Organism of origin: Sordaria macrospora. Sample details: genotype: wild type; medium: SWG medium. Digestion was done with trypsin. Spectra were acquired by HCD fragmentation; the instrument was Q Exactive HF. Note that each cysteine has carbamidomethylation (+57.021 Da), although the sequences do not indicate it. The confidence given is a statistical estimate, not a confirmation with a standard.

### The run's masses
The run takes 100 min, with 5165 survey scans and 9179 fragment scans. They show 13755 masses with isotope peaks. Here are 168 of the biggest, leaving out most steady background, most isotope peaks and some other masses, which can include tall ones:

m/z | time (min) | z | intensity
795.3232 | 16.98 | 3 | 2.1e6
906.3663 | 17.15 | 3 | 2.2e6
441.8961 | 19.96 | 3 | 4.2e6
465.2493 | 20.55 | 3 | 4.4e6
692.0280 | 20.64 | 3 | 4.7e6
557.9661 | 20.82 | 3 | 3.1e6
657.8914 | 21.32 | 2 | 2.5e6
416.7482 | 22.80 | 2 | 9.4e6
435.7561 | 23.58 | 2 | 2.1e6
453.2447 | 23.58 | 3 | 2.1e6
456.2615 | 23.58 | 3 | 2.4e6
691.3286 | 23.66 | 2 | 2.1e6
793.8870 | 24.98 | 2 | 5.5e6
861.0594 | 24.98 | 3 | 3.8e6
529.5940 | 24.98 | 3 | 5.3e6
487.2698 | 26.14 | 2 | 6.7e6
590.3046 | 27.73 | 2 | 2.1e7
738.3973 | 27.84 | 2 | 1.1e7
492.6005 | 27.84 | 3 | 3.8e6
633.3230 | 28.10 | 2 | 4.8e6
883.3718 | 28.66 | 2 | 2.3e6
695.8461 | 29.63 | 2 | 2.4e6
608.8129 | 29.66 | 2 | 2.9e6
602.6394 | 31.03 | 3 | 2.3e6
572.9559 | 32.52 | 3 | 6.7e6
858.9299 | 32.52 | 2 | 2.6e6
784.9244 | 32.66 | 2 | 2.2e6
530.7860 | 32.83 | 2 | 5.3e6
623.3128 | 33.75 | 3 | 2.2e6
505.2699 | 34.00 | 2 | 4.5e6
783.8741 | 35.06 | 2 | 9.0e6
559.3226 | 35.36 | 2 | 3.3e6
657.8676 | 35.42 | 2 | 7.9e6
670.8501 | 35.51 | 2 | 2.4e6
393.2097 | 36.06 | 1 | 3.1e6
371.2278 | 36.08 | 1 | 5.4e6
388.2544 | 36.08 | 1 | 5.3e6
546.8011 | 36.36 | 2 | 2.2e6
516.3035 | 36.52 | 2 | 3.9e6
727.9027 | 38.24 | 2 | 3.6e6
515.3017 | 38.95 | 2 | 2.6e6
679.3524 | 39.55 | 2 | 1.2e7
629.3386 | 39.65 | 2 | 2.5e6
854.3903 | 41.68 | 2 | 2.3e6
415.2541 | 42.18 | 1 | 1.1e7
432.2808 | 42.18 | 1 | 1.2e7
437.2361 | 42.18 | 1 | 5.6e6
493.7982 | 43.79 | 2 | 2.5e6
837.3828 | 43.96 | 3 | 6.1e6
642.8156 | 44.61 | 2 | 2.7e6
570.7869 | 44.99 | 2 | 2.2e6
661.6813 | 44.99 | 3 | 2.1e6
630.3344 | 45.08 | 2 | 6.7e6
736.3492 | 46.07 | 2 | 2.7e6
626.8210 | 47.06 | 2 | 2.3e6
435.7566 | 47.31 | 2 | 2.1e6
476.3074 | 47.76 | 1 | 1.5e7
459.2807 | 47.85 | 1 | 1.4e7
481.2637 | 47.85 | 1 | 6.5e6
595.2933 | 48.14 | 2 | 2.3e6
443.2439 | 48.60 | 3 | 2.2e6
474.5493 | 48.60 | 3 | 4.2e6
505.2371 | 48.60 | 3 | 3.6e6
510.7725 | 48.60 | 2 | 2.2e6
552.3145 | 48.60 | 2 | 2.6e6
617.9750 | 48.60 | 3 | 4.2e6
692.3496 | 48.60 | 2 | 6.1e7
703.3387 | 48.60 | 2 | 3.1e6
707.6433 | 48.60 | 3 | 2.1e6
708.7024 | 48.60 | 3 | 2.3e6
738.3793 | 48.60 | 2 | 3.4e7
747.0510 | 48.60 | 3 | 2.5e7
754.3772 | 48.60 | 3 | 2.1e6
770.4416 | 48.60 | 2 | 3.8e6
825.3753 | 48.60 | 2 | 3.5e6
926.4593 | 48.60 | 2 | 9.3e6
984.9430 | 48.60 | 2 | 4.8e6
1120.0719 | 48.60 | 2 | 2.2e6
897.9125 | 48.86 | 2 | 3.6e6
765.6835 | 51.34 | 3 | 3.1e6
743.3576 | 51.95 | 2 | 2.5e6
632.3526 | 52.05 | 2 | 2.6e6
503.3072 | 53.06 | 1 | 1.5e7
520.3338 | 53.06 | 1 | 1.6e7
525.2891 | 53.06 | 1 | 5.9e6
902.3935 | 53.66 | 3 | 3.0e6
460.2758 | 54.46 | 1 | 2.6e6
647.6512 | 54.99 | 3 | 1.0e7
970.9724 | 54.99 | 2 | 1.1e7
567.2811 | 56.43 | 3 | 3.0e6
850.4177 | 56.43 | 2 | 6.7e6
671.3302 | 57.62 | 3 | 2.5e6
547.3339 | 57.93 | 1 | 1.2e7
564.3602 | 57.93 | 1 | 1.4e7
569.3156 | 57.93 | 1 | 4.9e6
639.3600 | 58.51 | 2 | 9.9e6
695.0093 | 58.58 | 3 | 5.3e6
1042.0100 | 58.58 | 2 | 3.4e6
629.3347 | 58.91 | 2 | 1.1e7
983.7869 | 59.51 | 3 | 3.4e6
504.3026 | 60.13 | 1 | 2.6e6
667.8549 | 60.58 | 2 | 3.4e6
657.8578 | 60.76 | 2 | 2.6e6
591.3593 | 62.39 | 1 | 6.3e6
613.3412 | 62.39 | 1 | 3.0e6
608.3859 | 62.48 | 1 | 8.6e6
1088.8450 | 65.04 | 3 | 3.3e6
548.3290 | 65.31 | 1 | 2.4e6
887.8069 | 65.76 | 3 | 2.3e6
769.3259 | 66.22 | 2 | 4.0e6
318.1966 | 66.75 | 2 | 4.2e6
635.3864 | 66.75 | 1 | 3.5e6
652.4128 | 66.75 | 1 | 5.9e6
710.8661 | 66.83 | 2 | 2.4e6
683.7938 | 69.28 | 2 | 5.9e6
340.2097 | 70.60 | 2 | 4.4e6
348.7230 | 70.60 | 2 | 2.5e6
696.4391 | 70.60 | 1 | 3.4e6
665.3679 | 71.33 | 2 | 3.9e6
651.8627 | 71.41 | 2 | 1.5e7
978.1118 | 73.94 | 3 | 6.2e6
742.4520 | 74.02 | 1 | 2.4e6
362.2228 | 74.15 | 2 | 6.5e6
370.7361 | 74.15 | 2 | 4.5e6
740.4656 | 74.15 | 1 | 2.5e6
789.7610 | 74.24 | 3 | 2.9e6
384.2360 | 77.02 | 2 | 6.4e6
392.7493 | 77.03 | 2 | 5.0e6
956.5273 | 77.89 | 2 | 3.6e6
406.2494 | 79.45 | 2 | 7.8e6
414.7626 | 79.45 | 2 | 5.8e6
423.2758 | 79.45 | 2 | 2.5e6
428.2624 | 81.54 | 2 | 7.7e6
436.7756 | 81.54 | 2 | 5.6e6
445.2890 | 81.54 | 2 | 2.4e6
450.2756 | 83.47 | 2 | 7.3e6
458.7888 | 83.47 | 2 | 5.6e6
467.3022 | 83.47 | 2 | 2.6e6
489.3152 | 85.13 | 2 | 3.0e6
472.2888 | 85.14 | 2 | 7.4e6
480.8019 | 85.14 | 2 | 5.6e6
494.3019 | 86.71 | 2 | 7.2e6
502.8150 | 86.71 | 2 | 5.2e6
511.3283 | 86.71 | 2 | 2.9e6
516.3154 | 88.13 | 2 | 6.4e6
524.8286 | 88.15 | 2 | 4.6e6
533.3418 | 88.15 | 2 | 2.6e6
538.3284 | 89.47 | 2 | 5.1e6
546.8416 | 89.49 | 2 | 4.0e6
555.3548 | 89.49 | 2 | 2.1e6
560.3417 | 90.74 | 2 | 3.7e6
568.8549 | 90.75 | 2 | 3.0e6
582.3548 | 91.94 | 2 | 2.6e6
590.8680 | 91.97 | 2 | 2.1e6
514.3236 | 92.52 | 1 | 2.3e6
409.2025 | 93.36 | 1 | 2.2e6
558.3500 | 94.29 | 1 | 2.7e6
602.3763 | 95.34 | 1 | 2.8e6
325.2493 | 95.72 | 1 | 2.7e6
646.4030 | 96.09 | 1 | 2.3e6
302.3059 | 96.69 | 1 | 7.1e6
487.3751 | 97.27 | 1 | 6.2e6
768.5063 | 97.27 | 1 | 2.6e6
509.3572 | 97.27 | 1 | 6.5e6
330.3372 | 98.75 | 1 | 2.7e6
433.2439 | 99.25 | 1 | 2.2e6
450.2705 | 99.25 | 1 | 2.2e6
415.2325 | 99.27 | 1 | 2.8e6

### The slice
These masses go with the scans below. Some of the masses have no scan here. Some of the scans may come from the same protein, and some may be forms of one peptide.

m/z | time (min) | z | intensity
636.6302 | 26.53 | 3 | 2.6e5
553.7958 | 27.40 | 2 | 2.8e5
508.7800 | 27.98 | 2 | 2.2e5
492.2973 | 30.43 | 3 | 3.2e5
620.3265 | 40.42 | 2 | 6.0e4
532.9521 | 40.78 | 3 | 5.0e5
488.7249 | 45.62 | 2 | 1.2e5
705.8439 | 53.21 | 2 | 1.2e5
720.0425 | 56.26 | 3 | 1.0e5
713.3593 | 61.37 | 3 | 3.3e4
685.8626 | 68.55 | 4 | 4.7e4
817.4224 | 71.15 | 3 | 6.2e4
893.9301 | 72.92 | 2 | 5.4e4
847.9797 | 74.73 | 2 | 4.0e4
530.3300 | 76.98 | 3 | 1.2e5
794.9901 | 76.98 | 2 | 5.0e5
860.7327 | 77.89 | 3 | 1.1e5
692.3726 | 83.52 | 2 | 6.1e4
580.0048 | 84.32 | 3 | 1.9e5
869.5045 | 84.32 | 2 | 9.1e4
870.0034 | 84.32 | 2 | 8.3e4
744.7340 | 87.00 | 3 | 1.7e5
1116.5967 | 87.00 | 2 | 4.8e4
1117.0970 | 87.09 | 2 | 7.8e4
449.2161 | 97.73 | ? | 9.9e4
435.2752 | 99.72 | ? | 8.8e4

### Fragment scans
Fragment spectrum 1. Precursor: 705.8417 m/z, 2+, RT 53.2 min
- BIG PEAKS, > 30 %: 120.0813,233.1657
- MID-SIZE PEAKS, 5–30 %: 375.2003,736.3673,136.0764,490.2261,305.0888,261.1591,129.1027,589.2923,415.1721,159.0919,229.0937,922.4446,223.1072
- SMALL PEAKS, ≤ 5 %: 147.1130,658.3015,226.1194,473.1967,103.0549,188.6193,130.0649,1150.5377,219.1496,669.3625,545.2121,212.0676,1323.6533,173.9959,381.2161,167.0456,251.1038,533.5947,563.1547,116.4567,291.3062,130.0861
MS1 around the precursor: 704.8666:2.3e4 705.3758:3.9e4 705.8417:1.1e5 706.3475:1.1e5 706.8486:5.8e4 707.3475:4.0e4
Peaks accounted for:
147.11  y(1) +K
490.23  y(4) +DNN
589.29  y(5) +V
736.37  y(6) +F
922.44  y(7) +W
261.16  b(2) +FL
375.20  b(3) +N
1150.54  b(9)
129.10  y(1)-H2O
130.09  y(1)-NH3
473.20  y(4)-NH3
658.30  b(5)-NH3
233.17  a(2)
229.09  internal-NN
415.17  internal-NNW
120.08  F immonium
159.09  W immonium
ID: FLNNWFVDNNK
Posterior probability: 0.99
From: Alpha-aminoadipate reductase (SMACR_01210, A0A8S8ZNX2)

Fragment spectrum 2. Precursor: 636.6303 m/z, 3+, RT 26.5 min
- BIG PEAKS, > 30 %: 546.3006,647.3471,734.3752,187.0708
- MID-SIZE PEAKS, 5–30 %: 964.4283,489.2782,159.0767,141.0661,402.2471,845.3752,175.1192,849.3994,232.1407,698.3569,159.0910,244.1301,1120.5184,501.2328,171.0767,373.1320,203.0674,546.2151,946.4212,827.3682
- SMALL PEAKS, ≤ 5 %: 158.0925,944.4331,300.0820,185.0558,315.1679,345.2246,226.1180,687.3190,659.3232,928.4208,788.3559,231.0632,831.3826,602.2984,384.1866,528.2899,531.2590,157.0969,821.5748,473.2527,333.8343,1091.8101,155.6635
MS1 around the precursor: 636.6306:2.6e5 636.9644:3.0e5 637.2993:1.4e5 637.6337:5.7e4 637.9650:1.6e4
Peaks accounted for:
175.12  y(1) +R
232.14  y(2) +G
345.22  y(3) +I
402.25  y(4) +G
489.28  y(5) +S
546.30  y(6) +G
647.35  y(7) +T
734.38  y(8) +S
849.40  y(9) +D
964.43  y(10) +D
1120.52  y(12) +GV
187.07  b(2) +AD
373.13  b(4) +AD
501.23  b(5) +K
687.32  b(6) +W
788.36  b(7) +T
845.38  b(8) +G
944.43  b(9) +V
158.09  y(1)-NH3
528.29  y(6)-H2O
315.17  y(7)-H2O^2+
831.38  y(9)-H2O
946.42  y(10)-H2O
827.37  b(8)-H2O
159.08  a(2)
157.10  internal-GV
185.06  internal-DS-H2O
203.07  internal-DS
231.06  internal-DD
244.13  internal-DK
473.25  internal-KWTG
531.26  internal-DKWT
159.09  W immonium
ID: ADADKWTGVDDSTGSGIGR
Posterior probability: 0.99
From: Alpha-aminoadipate reductase (SMACR_01210, A0A8S8ZNX2)

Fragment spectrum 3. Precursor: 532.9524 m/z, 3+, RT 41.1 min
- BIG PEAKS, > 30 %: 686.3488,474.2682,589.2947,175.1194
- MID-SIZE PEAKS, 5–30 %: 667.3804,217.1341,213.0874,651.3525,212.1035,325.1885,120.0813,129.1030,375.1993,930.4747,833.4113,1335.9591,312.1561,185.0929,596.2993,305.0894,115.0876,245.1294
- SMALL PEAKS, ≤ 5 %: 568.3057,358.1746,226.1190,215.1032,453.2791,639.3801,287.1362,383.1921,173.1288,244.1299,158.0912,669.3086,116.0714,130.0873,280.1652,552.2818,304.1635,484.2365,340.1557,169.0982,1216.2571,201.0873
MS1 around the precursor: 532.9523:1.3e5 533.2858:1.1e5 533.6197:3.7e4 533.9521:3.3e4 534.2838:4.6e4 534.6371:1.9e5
Peaks accounted for:
175.12  y(1) +R
304.16  y(2) +E
375.20  y(3) +A
474.27  y(4) +V
589.29  y(5) +D
686.35  y(6) +P
833.41  y(7) +F
930.47  y(8) +P
215.10  b(2) +VD
667.38  b(6)
158.09  y(1)-NH3
287.14  y(2)-NH3
358.17  y(3)-NH3
325.19  b(3)-H2O
639.38  a(6)
185.09  internal-PD-CO
201.09  internal-AE
212.10  internal-PN
213.09  internal-PD
217.13  internal-PF-CO
244.13  internal-DK
245.13  internal-PF
312.16  internal-PDV
383.19  internal-PDVA
120.08  F immonium
ID: VDKPNLPFPDVAER
Posterior probability: 0.99
From: Alpha-aminoadipate reductase (SMACR_01210, A0A8S8ZNX2)

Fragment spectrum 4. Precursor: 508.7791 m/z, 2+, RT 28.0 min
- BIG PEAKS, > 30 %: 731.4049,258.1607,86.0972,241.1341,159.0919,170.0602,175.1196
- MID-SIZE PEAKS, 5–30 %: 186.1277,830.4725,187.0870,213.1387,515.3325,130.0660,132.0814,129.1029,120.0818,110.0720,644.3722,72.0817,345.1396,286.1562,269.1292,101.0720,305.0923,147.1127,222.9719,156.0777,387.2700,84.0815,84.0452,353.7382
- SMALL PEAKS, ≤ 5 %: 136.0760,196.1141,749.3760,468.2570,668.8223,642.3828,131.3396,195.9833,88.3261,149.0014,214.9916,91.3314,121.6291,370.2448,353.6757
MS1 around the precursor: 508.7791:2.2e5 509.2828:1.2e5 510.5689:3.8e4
Peaks accounted for:
175.12  y(1) +R
387.27  y(3) +LV
515.33  y(4) +Q
644.37  y(5) +E
731.40  y(6) +S
830.47  y(7) +V
286.16  b(2) +WV
370.24  y(3)-NH3
258.16  a(2)
345.14  internal-SEQ
72.08  V immonium
84.05  E-H2O immonium
86.10  L/I immonium
101.07  Q immonium
159.09  W immonium
ID: WVSEQLVR
Posterior probability: 0.99
From: Alpha-aminoadipate reductase (SMACR_01210, A0A8S8ZNX2)

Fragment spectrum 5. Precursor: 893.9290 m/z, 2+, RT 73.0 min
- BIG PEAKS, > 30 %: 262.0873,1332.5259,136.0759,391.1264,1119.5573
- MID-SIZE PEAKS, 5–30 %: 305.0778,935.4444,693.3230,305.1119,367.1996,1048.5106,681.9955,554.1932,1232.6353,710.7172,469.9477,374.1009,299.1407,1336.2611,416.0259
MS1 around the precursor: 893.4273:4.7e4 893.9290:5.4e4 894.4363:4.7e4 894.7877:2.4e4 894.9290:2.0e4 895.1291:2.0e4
Peaks accounted for:
367.20  y(3) +GYK
693.32  y(5) +YY
935.44  y(7) +LE
1119.56  y(9) +AI
1232.64  y(10) +L
262.09  b(2) +M(+15.99)N
391.13  b(3) +E
554.19  b(4) +Y
374.10  b(3)-NH3
136.08  Y immonium
ID: M(+15.99)NEYLAILEYYGYK selected as M+1
Posterior probability: 0.99
From: Alpha-aminoadipate reductase (SMACR_01210, A0A8S8ZNX2)

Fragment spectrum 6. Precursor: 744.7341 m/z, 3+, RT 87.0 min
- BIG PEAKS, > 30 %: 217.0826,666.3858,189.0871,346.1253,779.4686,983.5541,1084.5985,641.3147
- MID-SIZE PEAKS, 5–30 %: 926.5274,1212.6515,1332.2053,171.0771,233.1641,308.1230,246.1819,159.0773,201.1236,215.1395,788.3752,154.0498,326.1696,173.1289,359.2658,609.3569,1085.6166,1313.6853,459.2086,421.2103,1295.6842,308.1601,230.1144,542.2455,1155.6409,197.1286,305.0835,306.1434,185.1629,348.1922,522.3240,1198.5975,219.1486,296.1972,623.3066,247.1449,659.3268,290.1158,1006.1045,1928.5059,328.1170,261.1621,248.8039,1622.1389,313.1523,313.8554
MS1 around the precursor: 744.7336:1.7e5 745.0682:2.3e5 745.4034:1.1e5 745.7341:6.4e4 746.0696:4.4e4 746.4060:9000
Peaks accounted for:
246.18  y(2) +VK
359.27  y(3) +L
522.32  y(4) +Y
609.36  y(5) +S
666.39  y(6) +G
779.47  y(7) +L
926.53  y(8) +F
983.55  y(9) +G
1084.60  y(10) +T
1155.64  y(11) +A
1212.65  y(12) +G
1313.69  y(13) +T
217.08  b(2) +SE
346.13  b(3) +E
459.21  b(4) +L
659.33  b(6) +TV
1295.68  y(13)-H2O
328.12  b(3)-H2O
542.25  b(5)-H2O
641.31  b(6)-H2O
788.38  b(7)-H2O
189.09  a(2)
159.08  internal-TG
173.13  internal-TV-CO
197.13  internal-LT-H2O
201.12  internal-TV
215.14  internal-LT
219.15  internal-VF-CO
230.11  internal-TGA
233.16  internal-FL-CO
247.14  internal-VF
261.16  internal-FL
290.12  internal-GSY-H2O
306.14  internal-TGF
308.12  internal-GSY
348.19  internal-TVF
421.21  internal-LGSY
ID: SEELTVFLTGATGFLGSYLVK
Posterior probability: 0.99
From: Alpha-aminoadipate reductase (SMACR_01210, A0A8S8ZNX2)

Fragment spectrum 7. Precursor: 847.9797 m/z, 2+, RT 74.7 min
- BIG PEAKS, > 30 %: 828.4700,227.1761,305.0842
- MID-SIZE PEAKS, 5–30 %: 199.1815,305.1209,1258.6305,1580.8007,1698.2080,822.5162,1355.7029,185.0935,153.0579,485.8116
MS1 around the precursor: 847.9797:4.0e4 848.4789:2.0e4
Peaks accounted for:
828.47  y(7)
1258.63  y(11)
1355.70  y(12) +P
227.18  b(2) +LL
199.18  a(2)
185.09  internal-PS
ID: LLLPSVEDPSIWAVR
Posterior probability: 0.90
From: Transcription elongation factor SPT5 (SMACR_07456, A0A8S8ZBN5)

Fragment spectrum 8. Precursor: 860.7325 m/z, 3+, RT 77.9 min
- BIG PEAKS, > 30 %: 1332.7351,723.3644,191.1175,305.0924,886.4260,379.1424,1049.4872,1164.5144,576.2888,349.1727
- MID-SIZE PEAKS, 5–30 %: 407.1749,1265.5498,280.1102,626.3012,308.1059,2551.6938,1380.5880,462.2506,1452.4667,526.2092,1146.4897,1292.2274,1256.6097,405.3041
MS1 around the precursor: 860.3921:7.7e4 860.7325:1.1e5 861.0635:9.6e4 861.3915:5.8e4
Peaks accounted for:
349.17  y(3) +SDK
462.25  y(4) +L
723.36  y(6) +FN
886.43  y(7) +Y
1049.49  y(8) +Y
1164.51  y(9) +D
1265.55  y(10) +T
1380.59  y(11) +D
379.14  b(3) +AFC
526.21  b(4) +F
191.12  a(2)
280.11  internal-FC-CO
308.11  internal-FC
407.17  internal-CFV
ID: AFCFVSSTSVLDTDYYFNLSDK selected as M+1
Posterior probability: 0.99
From: Alpha-aminoadipate reductase (SMACR_01210, A0A8S8ZNX2)

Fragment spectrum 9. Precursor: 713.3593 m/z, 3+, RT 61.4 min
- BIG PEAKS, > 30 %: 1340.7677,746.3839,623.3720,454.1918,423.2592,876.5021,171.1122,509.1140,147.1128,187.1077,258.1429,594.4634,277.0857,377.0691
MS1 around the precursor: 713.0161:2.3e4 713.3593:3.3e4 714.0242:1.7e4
Peaks accounted for:
147.11  y(1) +K
423.26  y(3) +YL
623.37  y(5) +TV
876.50  y(8) +GPV
171.11  b(2) +GL
ID: GLADVEDEGVEM(+15.99)GPVTVYLK selected as M+1
Posterior probability: 0.85
Competing matches: none of these 0.15
From: Alpha-aminoadipate reductase (SMACR_01210, A0A8S8ZNX2)

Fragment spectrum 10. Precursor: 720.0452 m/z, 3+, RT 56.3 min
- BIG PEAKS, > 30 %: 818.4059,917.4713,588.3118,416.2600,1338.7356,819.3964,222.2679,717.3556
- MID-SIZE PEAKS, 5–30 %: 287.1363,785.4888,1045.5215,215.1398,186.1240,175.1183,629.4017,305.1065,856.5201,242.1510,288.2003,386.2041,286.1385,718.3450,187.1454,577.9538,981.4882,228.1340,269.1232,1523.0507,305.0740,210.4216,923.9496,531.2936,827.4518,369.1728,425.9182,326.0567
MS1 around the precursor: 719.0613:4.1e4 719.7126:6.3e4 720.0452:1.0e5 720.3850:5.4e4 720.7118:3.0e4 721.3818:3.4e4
Peaks accounted for:
175.12  y(1) +R
416.26  y(4) +LAG
531.29  y(5) +D
588.31  y(6) +G
717.36  y(7) +E
818.41  y(8) +T
917.47  y(9) +V
1045.52  y(10) +Q
287.14  b(3) +ATN
386.20  b(4) +V
269.12  b(3)-H2O
369.17  b(4)-NH3
981.49  b(10)-H2O
187.15  internal-TL-CO
215.14  internal-TL
228.13  internal-VQ
242.15  internal-LQ
286.14  internal-GDI
ID: ATNVQGDIVTLQVTEGDLAGR selected as M+1
Posterior probability: 0.98
From: Transcription elongation factor SPT5 (SMACR_07456, A0A8S8ZBN5)

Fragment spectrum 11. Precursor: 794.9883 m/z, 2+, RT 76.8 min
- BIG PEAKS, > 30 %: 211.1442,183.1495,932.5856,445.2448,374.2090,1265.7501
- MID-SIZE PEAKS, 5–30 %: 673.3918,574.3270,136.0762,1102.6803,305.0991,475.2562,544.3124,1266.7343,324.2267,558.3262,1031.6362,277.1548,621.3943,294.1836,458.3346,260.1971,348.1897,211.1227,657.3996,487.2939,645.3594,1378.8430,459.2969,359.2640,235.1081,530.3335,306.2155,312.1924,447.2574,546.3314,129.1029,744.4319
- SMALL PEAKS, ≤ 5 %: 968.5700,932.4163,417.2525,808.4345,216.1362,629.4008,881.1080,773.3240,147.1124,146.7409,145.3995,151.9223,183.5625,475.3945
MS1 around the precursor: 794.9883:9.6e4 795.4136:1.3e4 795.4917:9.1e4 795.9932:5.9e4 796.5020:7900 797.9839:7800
Peaks accounted for:
147.11  y(1) +K
260.20  y(2) +L
359.26  y(3) +V
458.33  y(4) +V
621.39  y(5) +Y
932.59  y(8) +PTI
1031.64  y(9) +V
1102.68  y(10) +A
1265.75  y(11) +Y
1378.84  y(12) +I
211.14  b(2) +LP
324.23  b(3) +I
487.29  b(4) +Y
558.33  b(5) +A
657.40  b(6) +V
968.57  b(9) +PTI
129.10  y(1)-H2O
306.22  b(3)-H2O
183.15  a(2)
459.30  a(4)
530.33  a(5)
629.40  a(6)
235.11  internal-YA
277.15  internal-IY
294.18  internal-PTI-H2O
312.19  internal-PTI
348.19  internal-IYA
374.21  internal-PIY
445.24  internal-PIYA
447.26  internal-IYAV
475.26  internal-PTIY
544.31  internal-PIYAV
574.33  internal-PTIYV
673.39  internal-PTIYVV
136.08  Y immonium
ID: LPIYAVPTIYVVLK
Posterior probability: 0.99
From: Alpha-aminoadipate reductase (SMACR_01210, A0A8S8ZNX2)

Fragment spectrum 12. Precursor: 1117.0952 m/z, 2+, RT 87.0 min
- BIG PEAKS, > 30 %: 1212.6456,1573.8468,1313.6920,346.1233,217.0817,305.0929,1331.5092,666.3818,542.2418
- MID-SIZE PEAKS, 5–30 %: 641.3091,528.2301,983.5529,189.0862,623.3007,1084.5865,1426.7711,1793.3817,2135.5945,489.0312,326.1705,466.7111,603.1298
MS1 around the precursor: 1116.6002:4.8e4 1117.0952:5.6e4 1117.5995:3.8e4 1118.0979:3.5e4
Peaks accounted for:
666.38  y(6)
983.55  y(9) +GFL
1084.59  y(10) +T
1212.65  y(12) +GA
1313.69  y(13) +T
1426.77  y(14) +L
1573.85  y(15) +F
217.08  b(2) +SE
346.12  b(3) +E
542.24  b(5)-H2O
641.31  b(6)-H2O
189.09  a(2)
ID: SEELTVFLTGATGFLGSYLVK selected as M+1
Posterior probability: 0.90
From: Alpha-aminoadipate reductase (SMACR_01210, A0A8S8ZNX2)

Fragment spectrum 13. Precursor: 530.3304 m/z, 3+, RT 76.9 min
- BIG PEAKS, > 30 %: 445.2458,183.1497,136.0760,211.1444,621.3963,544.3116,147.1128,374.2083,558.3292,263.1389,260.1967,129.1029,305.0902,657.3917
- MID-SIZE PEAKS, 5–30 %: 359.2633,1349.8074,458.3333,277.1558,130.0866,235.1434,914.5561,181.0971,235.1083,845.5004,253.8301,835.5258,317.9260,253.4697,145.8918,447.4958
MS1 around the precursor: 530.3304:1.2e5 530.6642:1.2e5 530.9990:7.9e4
Same neutral mass as scan 11, at another charge and at about the same time. Shared peaks include that scan's b(2), b(5), b(6), y(1), y(2), y(3), y(4) and y(5).
Peaks accounted for:
147.11  y(1) +K
260.20  y(2) +L
359.26  y(3) +V
458.33  y(4) +V
621.40  y(5) +Y
835.53  y(7) +TI
211.14  b(2) +LP
558.33  b(5) +IYA
657.39  b(6) +V
129.10  y(1)-H2O
130.09  y(1)-NH3
183.15  a(2)
235.11  internal-YA
235.14  internal-YV-CO
263.14  internal-YV
277.16  internal-IY
374.21  internal-PIY
445.25  internal-PIYA
544.31  internal-PIYAV
136.08  Y immonium
ID: LPIYAVPTIYVVLK
Posterior probability: 0.99
From: Alpha-aminoadipate reductase (SMACR_01210, A0A8S8ZNX2)

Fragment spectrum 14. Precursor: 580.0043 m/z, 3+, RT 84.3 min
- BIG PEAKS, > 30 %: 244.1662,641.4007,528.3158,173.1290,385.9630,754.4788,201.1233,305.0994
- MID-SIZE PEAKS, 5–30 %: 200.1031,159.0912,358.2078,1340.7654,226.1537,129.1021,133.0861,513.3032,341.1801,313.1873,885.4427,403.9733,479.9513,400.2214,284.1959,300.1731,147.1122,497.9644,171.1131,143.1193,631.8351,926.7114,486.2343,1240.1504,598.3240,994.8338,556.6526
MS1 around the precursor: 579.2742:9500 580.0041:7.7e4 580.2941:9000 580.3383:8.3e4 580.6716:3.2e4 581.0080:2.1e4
Peaks accounted for:
147.11  y(1) +K
244.17  y(2) +P
358.21  y(3) +N
528.32  y(5) +GL
641.40  y(6) +L
754.48  y(7) +I
201.12  b(2) +TV
400.22  b(4) +AQ
513.30  b(5) +L
885.44  b(8) +WAD
129.10  y(1)-H2O
226.15  y(2)-H2O
341.18  y(3)-NH3
173.13  a(2)
143.12  internal-VA-CO
171.11  internal-VA
200.10  internal-AQ
284.20  internal-ILG
300.17  internal-LW
313.19  internal-AQL
486.23  internal-LWAD
159.09  W immonium
ID: TVAQLWADVILGLNPK
Posterior probability: 0.99
From: Alpha-aminoadipate reductase (SMACR_01210, A0A8S8ZNX2)

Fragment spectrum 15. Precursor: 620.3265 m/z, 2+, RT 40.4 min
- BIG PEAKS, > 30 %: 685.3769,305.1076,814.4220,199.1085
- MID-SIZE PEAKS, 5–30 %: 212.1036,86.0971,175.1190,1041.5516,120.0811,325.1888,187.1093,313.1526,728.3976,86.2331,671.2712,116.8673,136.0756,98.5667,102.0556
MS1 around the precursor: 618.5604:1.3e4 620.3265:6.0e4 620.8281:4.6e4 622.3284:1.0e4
Peaks accounted for:
175.12  y(1) +R
685.38  y(6)
814.42  y(7) +E
1041.55  y(9) +NL
199.11  b(2) +TP
313.15  b(3) +N
212.10  internal-PN
325.19  internal-PNL
86.10  L/I immonium
102.06  E immonium
ID: TPNLEPGAWVR
Posterior probability: 0.99
From: Transcription elongation factor SPT5 (SMACR_07456, A0A8S8ZBN5)

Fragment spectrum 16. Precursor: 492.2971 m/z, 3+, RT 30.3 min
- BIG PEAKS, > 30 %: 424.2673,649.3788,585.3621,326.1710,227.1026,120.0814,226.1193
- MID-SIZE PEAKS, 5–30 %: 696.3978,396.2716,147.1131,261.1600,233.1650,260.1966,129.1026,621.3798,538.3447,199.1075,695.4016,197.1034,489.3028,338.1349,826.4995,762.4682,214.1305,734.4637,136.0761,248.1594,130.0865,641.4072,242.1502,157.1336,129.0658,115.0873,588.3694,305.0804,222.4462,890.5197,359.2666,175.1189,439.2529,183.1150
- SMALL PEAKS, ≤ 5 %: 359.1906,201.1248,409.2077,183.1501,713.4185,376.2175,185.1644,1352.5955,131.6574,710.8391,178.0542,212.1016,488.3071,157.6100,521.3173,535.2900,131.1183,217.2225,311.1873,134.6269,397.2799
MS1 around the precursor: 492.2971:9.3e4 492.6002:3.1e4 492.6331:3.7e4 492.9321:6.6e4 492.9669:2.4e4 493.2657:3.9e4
Peaks accounted for:
147.11  y(1) +K
260.20  y(2) +L
359.27  y(3) +V
488.31  y(4) +E
585.36  y(5) +P
713.42  y(6) +Q
826.50  y(7) +I
214.13  b(2) +GR
311.19  b(3) +P
424.27  b(4) +L
521.32  b(5) +P
261.16  b(5)^2+
649.38  b(6) +Q
762.47  b(7) +I
890.52  b(8) +Q
129.10  y(1)-H2O
130.09  y(1)-NH3
695.40  y(6)-H2O
696.40  y(6)-NH3
197.10  b(2)-NH3
396.27  a(4)
621.38  a(6)
734.46  a(7)
199.11  internal-PE-CO
226.12  internal-PQ
227.10  internal-PE
242.15  internal-QI
326.17  internal-PEV
439.25  internal-PEVL
ID: GRPLPQIQPEVLK
Posterior probability: 0.99
From: Alpha-aminoadipate reductase (SMACR_01210, A0A8S8ZNX2)

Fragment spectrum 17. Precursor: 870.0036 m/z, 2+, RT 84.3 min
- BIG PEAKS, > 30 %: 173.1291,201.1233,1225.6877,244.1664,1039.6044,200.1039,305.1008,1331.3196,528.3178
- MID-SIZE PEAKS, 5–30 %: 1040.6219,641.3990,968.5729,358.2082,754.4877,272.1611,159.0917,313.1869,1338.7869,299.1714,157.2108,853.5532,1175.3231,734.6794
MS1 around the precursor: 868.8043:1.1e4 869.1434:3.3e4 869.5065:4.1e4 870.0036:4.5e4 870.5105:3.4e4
Peaks accounted for:
244.17  y(2) +PK
358.21  y(3) +N
528.32  y(5) +GL
641.40  y(6) +L
754.49  y(7) +I
853.55  y(8) +V
968.57  y(9) +D
1039.60  y(10) +A
1225.69  y(11) +W
1338.79  y(12) +L
201.12  b(2) +TV
272.16  b(3) +A
173.13  a(2)
200.10  internal-AQ
299.17  internal-VAQ
313.19  internal-AQL
159.09  W immonium
ID: TVAQLWADVILGLNPK selected as M+1
Posterior probability: 0.99
From: Alpha-aminoadipate reductase (SMACR_01210, A0A8S8ZNX2)

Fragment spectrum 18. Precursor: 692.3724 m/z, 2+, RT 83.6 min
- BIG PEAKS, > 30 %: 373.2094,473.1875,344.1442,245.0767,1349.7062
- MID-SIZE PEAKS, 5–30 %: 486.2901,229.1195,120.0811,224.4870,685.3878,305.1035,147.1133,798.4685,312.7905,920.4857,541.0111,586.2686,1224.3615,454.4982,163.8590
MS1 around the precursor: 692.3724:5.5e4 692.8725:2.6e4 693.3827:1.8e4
Peaks accounted for:
147.11  y(1) +K
373.21  y(3) +PE
486.29  y(4) +L
685.39  y(6) +AQ
798.47  y(7) +L
229.12  b(2) +(+27.99)-SL
344.14  b(3) +D
473.19  b(4) +E
586.27  b(5) +L
245.08  internal-DE
ID: (+27.99)-SLDELLAQLPEK
Posterior probability: 0.90
From: Alpha-aminoadipate reductase (SMACR_01210, A0A8S8ZNX2)

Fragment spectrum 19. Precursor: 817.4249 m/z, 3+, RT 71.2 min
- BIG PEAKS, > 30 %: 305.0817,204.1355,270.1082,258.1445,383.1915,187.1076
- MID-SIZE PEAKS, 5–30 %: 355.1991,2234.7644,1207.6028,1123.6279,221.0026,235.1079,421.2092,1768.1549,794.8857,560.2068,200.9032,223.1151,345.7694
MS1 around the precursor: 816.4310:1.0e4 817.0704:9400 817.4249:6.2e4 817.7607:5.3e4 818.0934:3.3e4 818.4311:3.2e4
Peaks accounted for:
204.14  y(2) +GK
1207.60  y(11)
187.11  b(2) +SV
258.14  b(3) +A
421.21  b(4) +Y
270.11  internal-PGD
383.19  internal-PGDI
ID: SVAYVPGDIIEVYEGEQQGVIGK
Posterior probability: 0.60
Competing matches: none of these 0.40
From: Transcription elongation factor SPT5 (SMACR_07456, A0A8S8ZBN5), if the peptide is right

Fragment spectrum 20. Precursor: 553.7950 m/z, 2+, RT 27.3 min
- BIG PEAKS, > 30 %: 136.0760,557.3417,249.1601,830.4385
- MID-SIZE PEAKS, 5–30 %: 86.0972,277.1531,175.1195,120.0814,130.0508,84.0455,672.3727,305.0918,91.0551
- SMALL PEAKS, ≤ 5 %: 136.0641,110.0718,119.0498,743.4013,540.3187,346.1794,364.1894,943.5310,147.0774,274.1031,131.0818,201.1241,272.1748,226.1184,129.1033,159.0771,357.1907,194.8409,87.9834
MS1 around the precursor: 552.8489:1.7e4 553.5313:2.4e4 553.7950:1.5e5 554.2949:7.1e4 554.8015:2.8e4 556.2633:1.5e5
Peaks accounted for:
175.12  y(1) +R
557.34  y(5)
672.37  y(6) +D
743.40  y(7) +A
830.44  y(8) +S
943.53  y(9) +L
277.15  b(2) +YL
364.19  b(3) +S
540.32  y(5)-NH3
346.18  b(3)-H2O
249.16  a(2)
131.08  internal-SA-CO
159.08  internal-SA
201.12  internal-LS
274.10  internal-SAD
86.10  L/I immonium
136.08  Y immonium
ID: YLSADPATLR
Posterior probability: 0.99
From: Alpha-aminoadipate reductase (SMACR_01210, A0A8S8ZNX2)

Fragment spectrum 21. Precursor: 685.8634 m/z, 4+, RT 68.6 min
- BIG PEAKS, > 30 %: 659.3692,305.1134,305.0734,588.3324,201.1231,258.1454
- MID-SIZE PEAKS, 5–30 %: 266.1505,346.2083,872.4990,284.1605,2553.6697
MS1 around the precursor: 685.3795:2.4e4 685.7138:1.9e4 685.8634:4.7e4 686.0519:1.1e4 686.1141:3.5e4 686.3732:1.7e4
Peaks accounted for:
346.21  y(3) +AQK
588.33  y(5) +EL
659.37  y(6) +A
201.12  b(2) +LS
258.15  y(2)-NH3
284.16  b(3)-H2O
ID: LSTVVGDLAKPNLGIDDADWAELAQK selected as M+1
Posterior probability: 0.55
Competing matches: none of these 0.45
From: Alpha-aminoadipate reductase (SMACR_01210, A0A8S8ZNX2), if the peptide is right

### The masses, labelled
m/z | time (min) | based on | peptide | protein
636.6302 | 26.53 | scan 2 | ADADKWTGVDDSTGSGIGR | Alpha-aminoadipate reductase (A0A8S8ZNX2)
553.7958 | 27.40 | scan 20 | YLSADPATLR | Alpha-aminoadipate reductase (A0A8S8ZNX2)
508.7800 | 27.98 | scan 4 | WVSEQLVR | Alpha-aminoadipate reductase (A0A8S8ZNX2)
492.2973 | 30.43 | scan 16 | GRPLPQIQPEVLK | Alpha-aminoadipate reductase (A0A8S8ZNX2)
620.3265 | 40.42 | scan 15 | TPNLEPGAWVR | Transcription elongation factor SPT5 (A0A8S8ZBN5)
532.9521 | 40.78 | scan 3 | VDKPNLPFPDVAER | Alpha-aminoadipate reductase (A0A8S8ZNX2)
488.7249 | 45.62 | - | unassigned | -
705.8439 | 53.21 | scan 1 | FLNNWFVDNNK | Alpha-aminoadipate reductase (A0A8S8ZNX2)
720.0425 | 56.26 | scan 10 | ATNVQGDIVTLQVTEGDLAGR selected as M+1 | Transcription elongation factor SPT5 (A0A8S8ZBN5)
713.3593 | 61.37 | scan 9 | GLADVEDEGVEM(+15.99)GPVTVYLK selected as M+1 | Alpha-aminoadipate reductase (A0A8S8ZNX2)
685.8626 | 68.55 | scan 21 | LSTVVGDLAKPNLGIDDADWAELAQK selected as M+1 (uncertain) | Alpha-aminoadipate reductase (A0A8S8ZNX2), if the peptide is right
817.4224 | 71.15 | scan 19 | SVAYVPGDIIEVYEGEQQGVIGK (uncertain) | Transcription elongation factor SPT5 (A0A8S8ZBN5), if the peptide is right
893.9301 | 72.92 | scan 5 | M(+15.99)NEYLAILEYYGYK selected as M+1 | Alpha-aminoadipate reductase (A0A8S8ZNX2)
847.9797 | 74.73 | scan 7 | LLLPSVEDPSIWAVR | Transcription elongation factor SPT5 (A0A8S8ZBN5)
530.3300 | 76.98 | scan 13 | LPIYAVPTIYVVLK | Alpha-aminoadipate reductase (A0A8S8ZNX2)
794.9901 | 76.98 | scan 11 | LPIYAVPTIYVVLK | Alpha-aminoadipate reductase (A0A8S8ZNX2)
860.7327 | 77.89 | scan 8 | AFCFVSSTSVLDTDYYFNLSDK selected as M+1 | Alpha-aminoadipate reductase (A0A8S8ZNX2)
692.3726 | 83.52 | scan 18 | (+27.99)-SLDELLAQLPEK | Alpha-aminoadipate reductase (A0A8S8ZNX2)
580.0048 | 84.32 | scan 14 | TVAQLWADVILGLNPK | Alpha-aminoadipate reductase (A0A8S8ZNX2)
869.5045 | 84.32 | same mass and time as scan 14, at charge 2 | TVAQLWADVILGLNPK | Alpha-aminoadipate reductase (A0A8S8ZNX2)
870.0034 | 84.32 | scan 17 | TVAQLWADVILGLNPK selected as M+1 | Alpha-aminoadipate reductase (A0A8S8ZNX2)
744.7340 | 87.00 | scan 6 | SEELTVFLTGATGFLGSYLVK | Alpha-aminoadipate reductase (A0A8S8ZNX2)
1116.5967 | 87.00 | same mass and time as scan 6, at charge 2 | SEELTVFLTGATGFLGSYLVK | Alpha-aminoadipate reductase (A0A8S8ZNX2)
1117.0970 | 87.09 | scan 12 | SEELTVFLTGATGFLGSYLVK selected as M+1 | Alpha-aminoadipate reductase (A0A8S8ZNX2)
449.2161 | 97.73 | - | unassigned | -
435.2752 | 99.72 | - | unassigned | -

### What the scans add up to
- Scans 1, 2, 3, 4, 5, 6, 8, 9, 11, 12, 13, 14, 16, 17, 18 and 20: 13 peptides of Alpha-aminoadipate reductase (SMACR_01210, A0A8S8ZNX2). These scans cover residues 428-438, 546-565, 582-595, 605-618, 639-654, 728-770, 884-905, 936-943, 1032-1045, 1079-1097 and 1120-1132 of its 1147 residues. Scan 21 may belong here too.
- Scans 7, 10 and 15: 3 peptides of Transcription elongation factor SPT5 (SMACR_07456, A0A8S8ZBN5). These scans cover residues 226-240, 329-339 and 509-529 of its 1069 residues. Scan 19 may belong here too.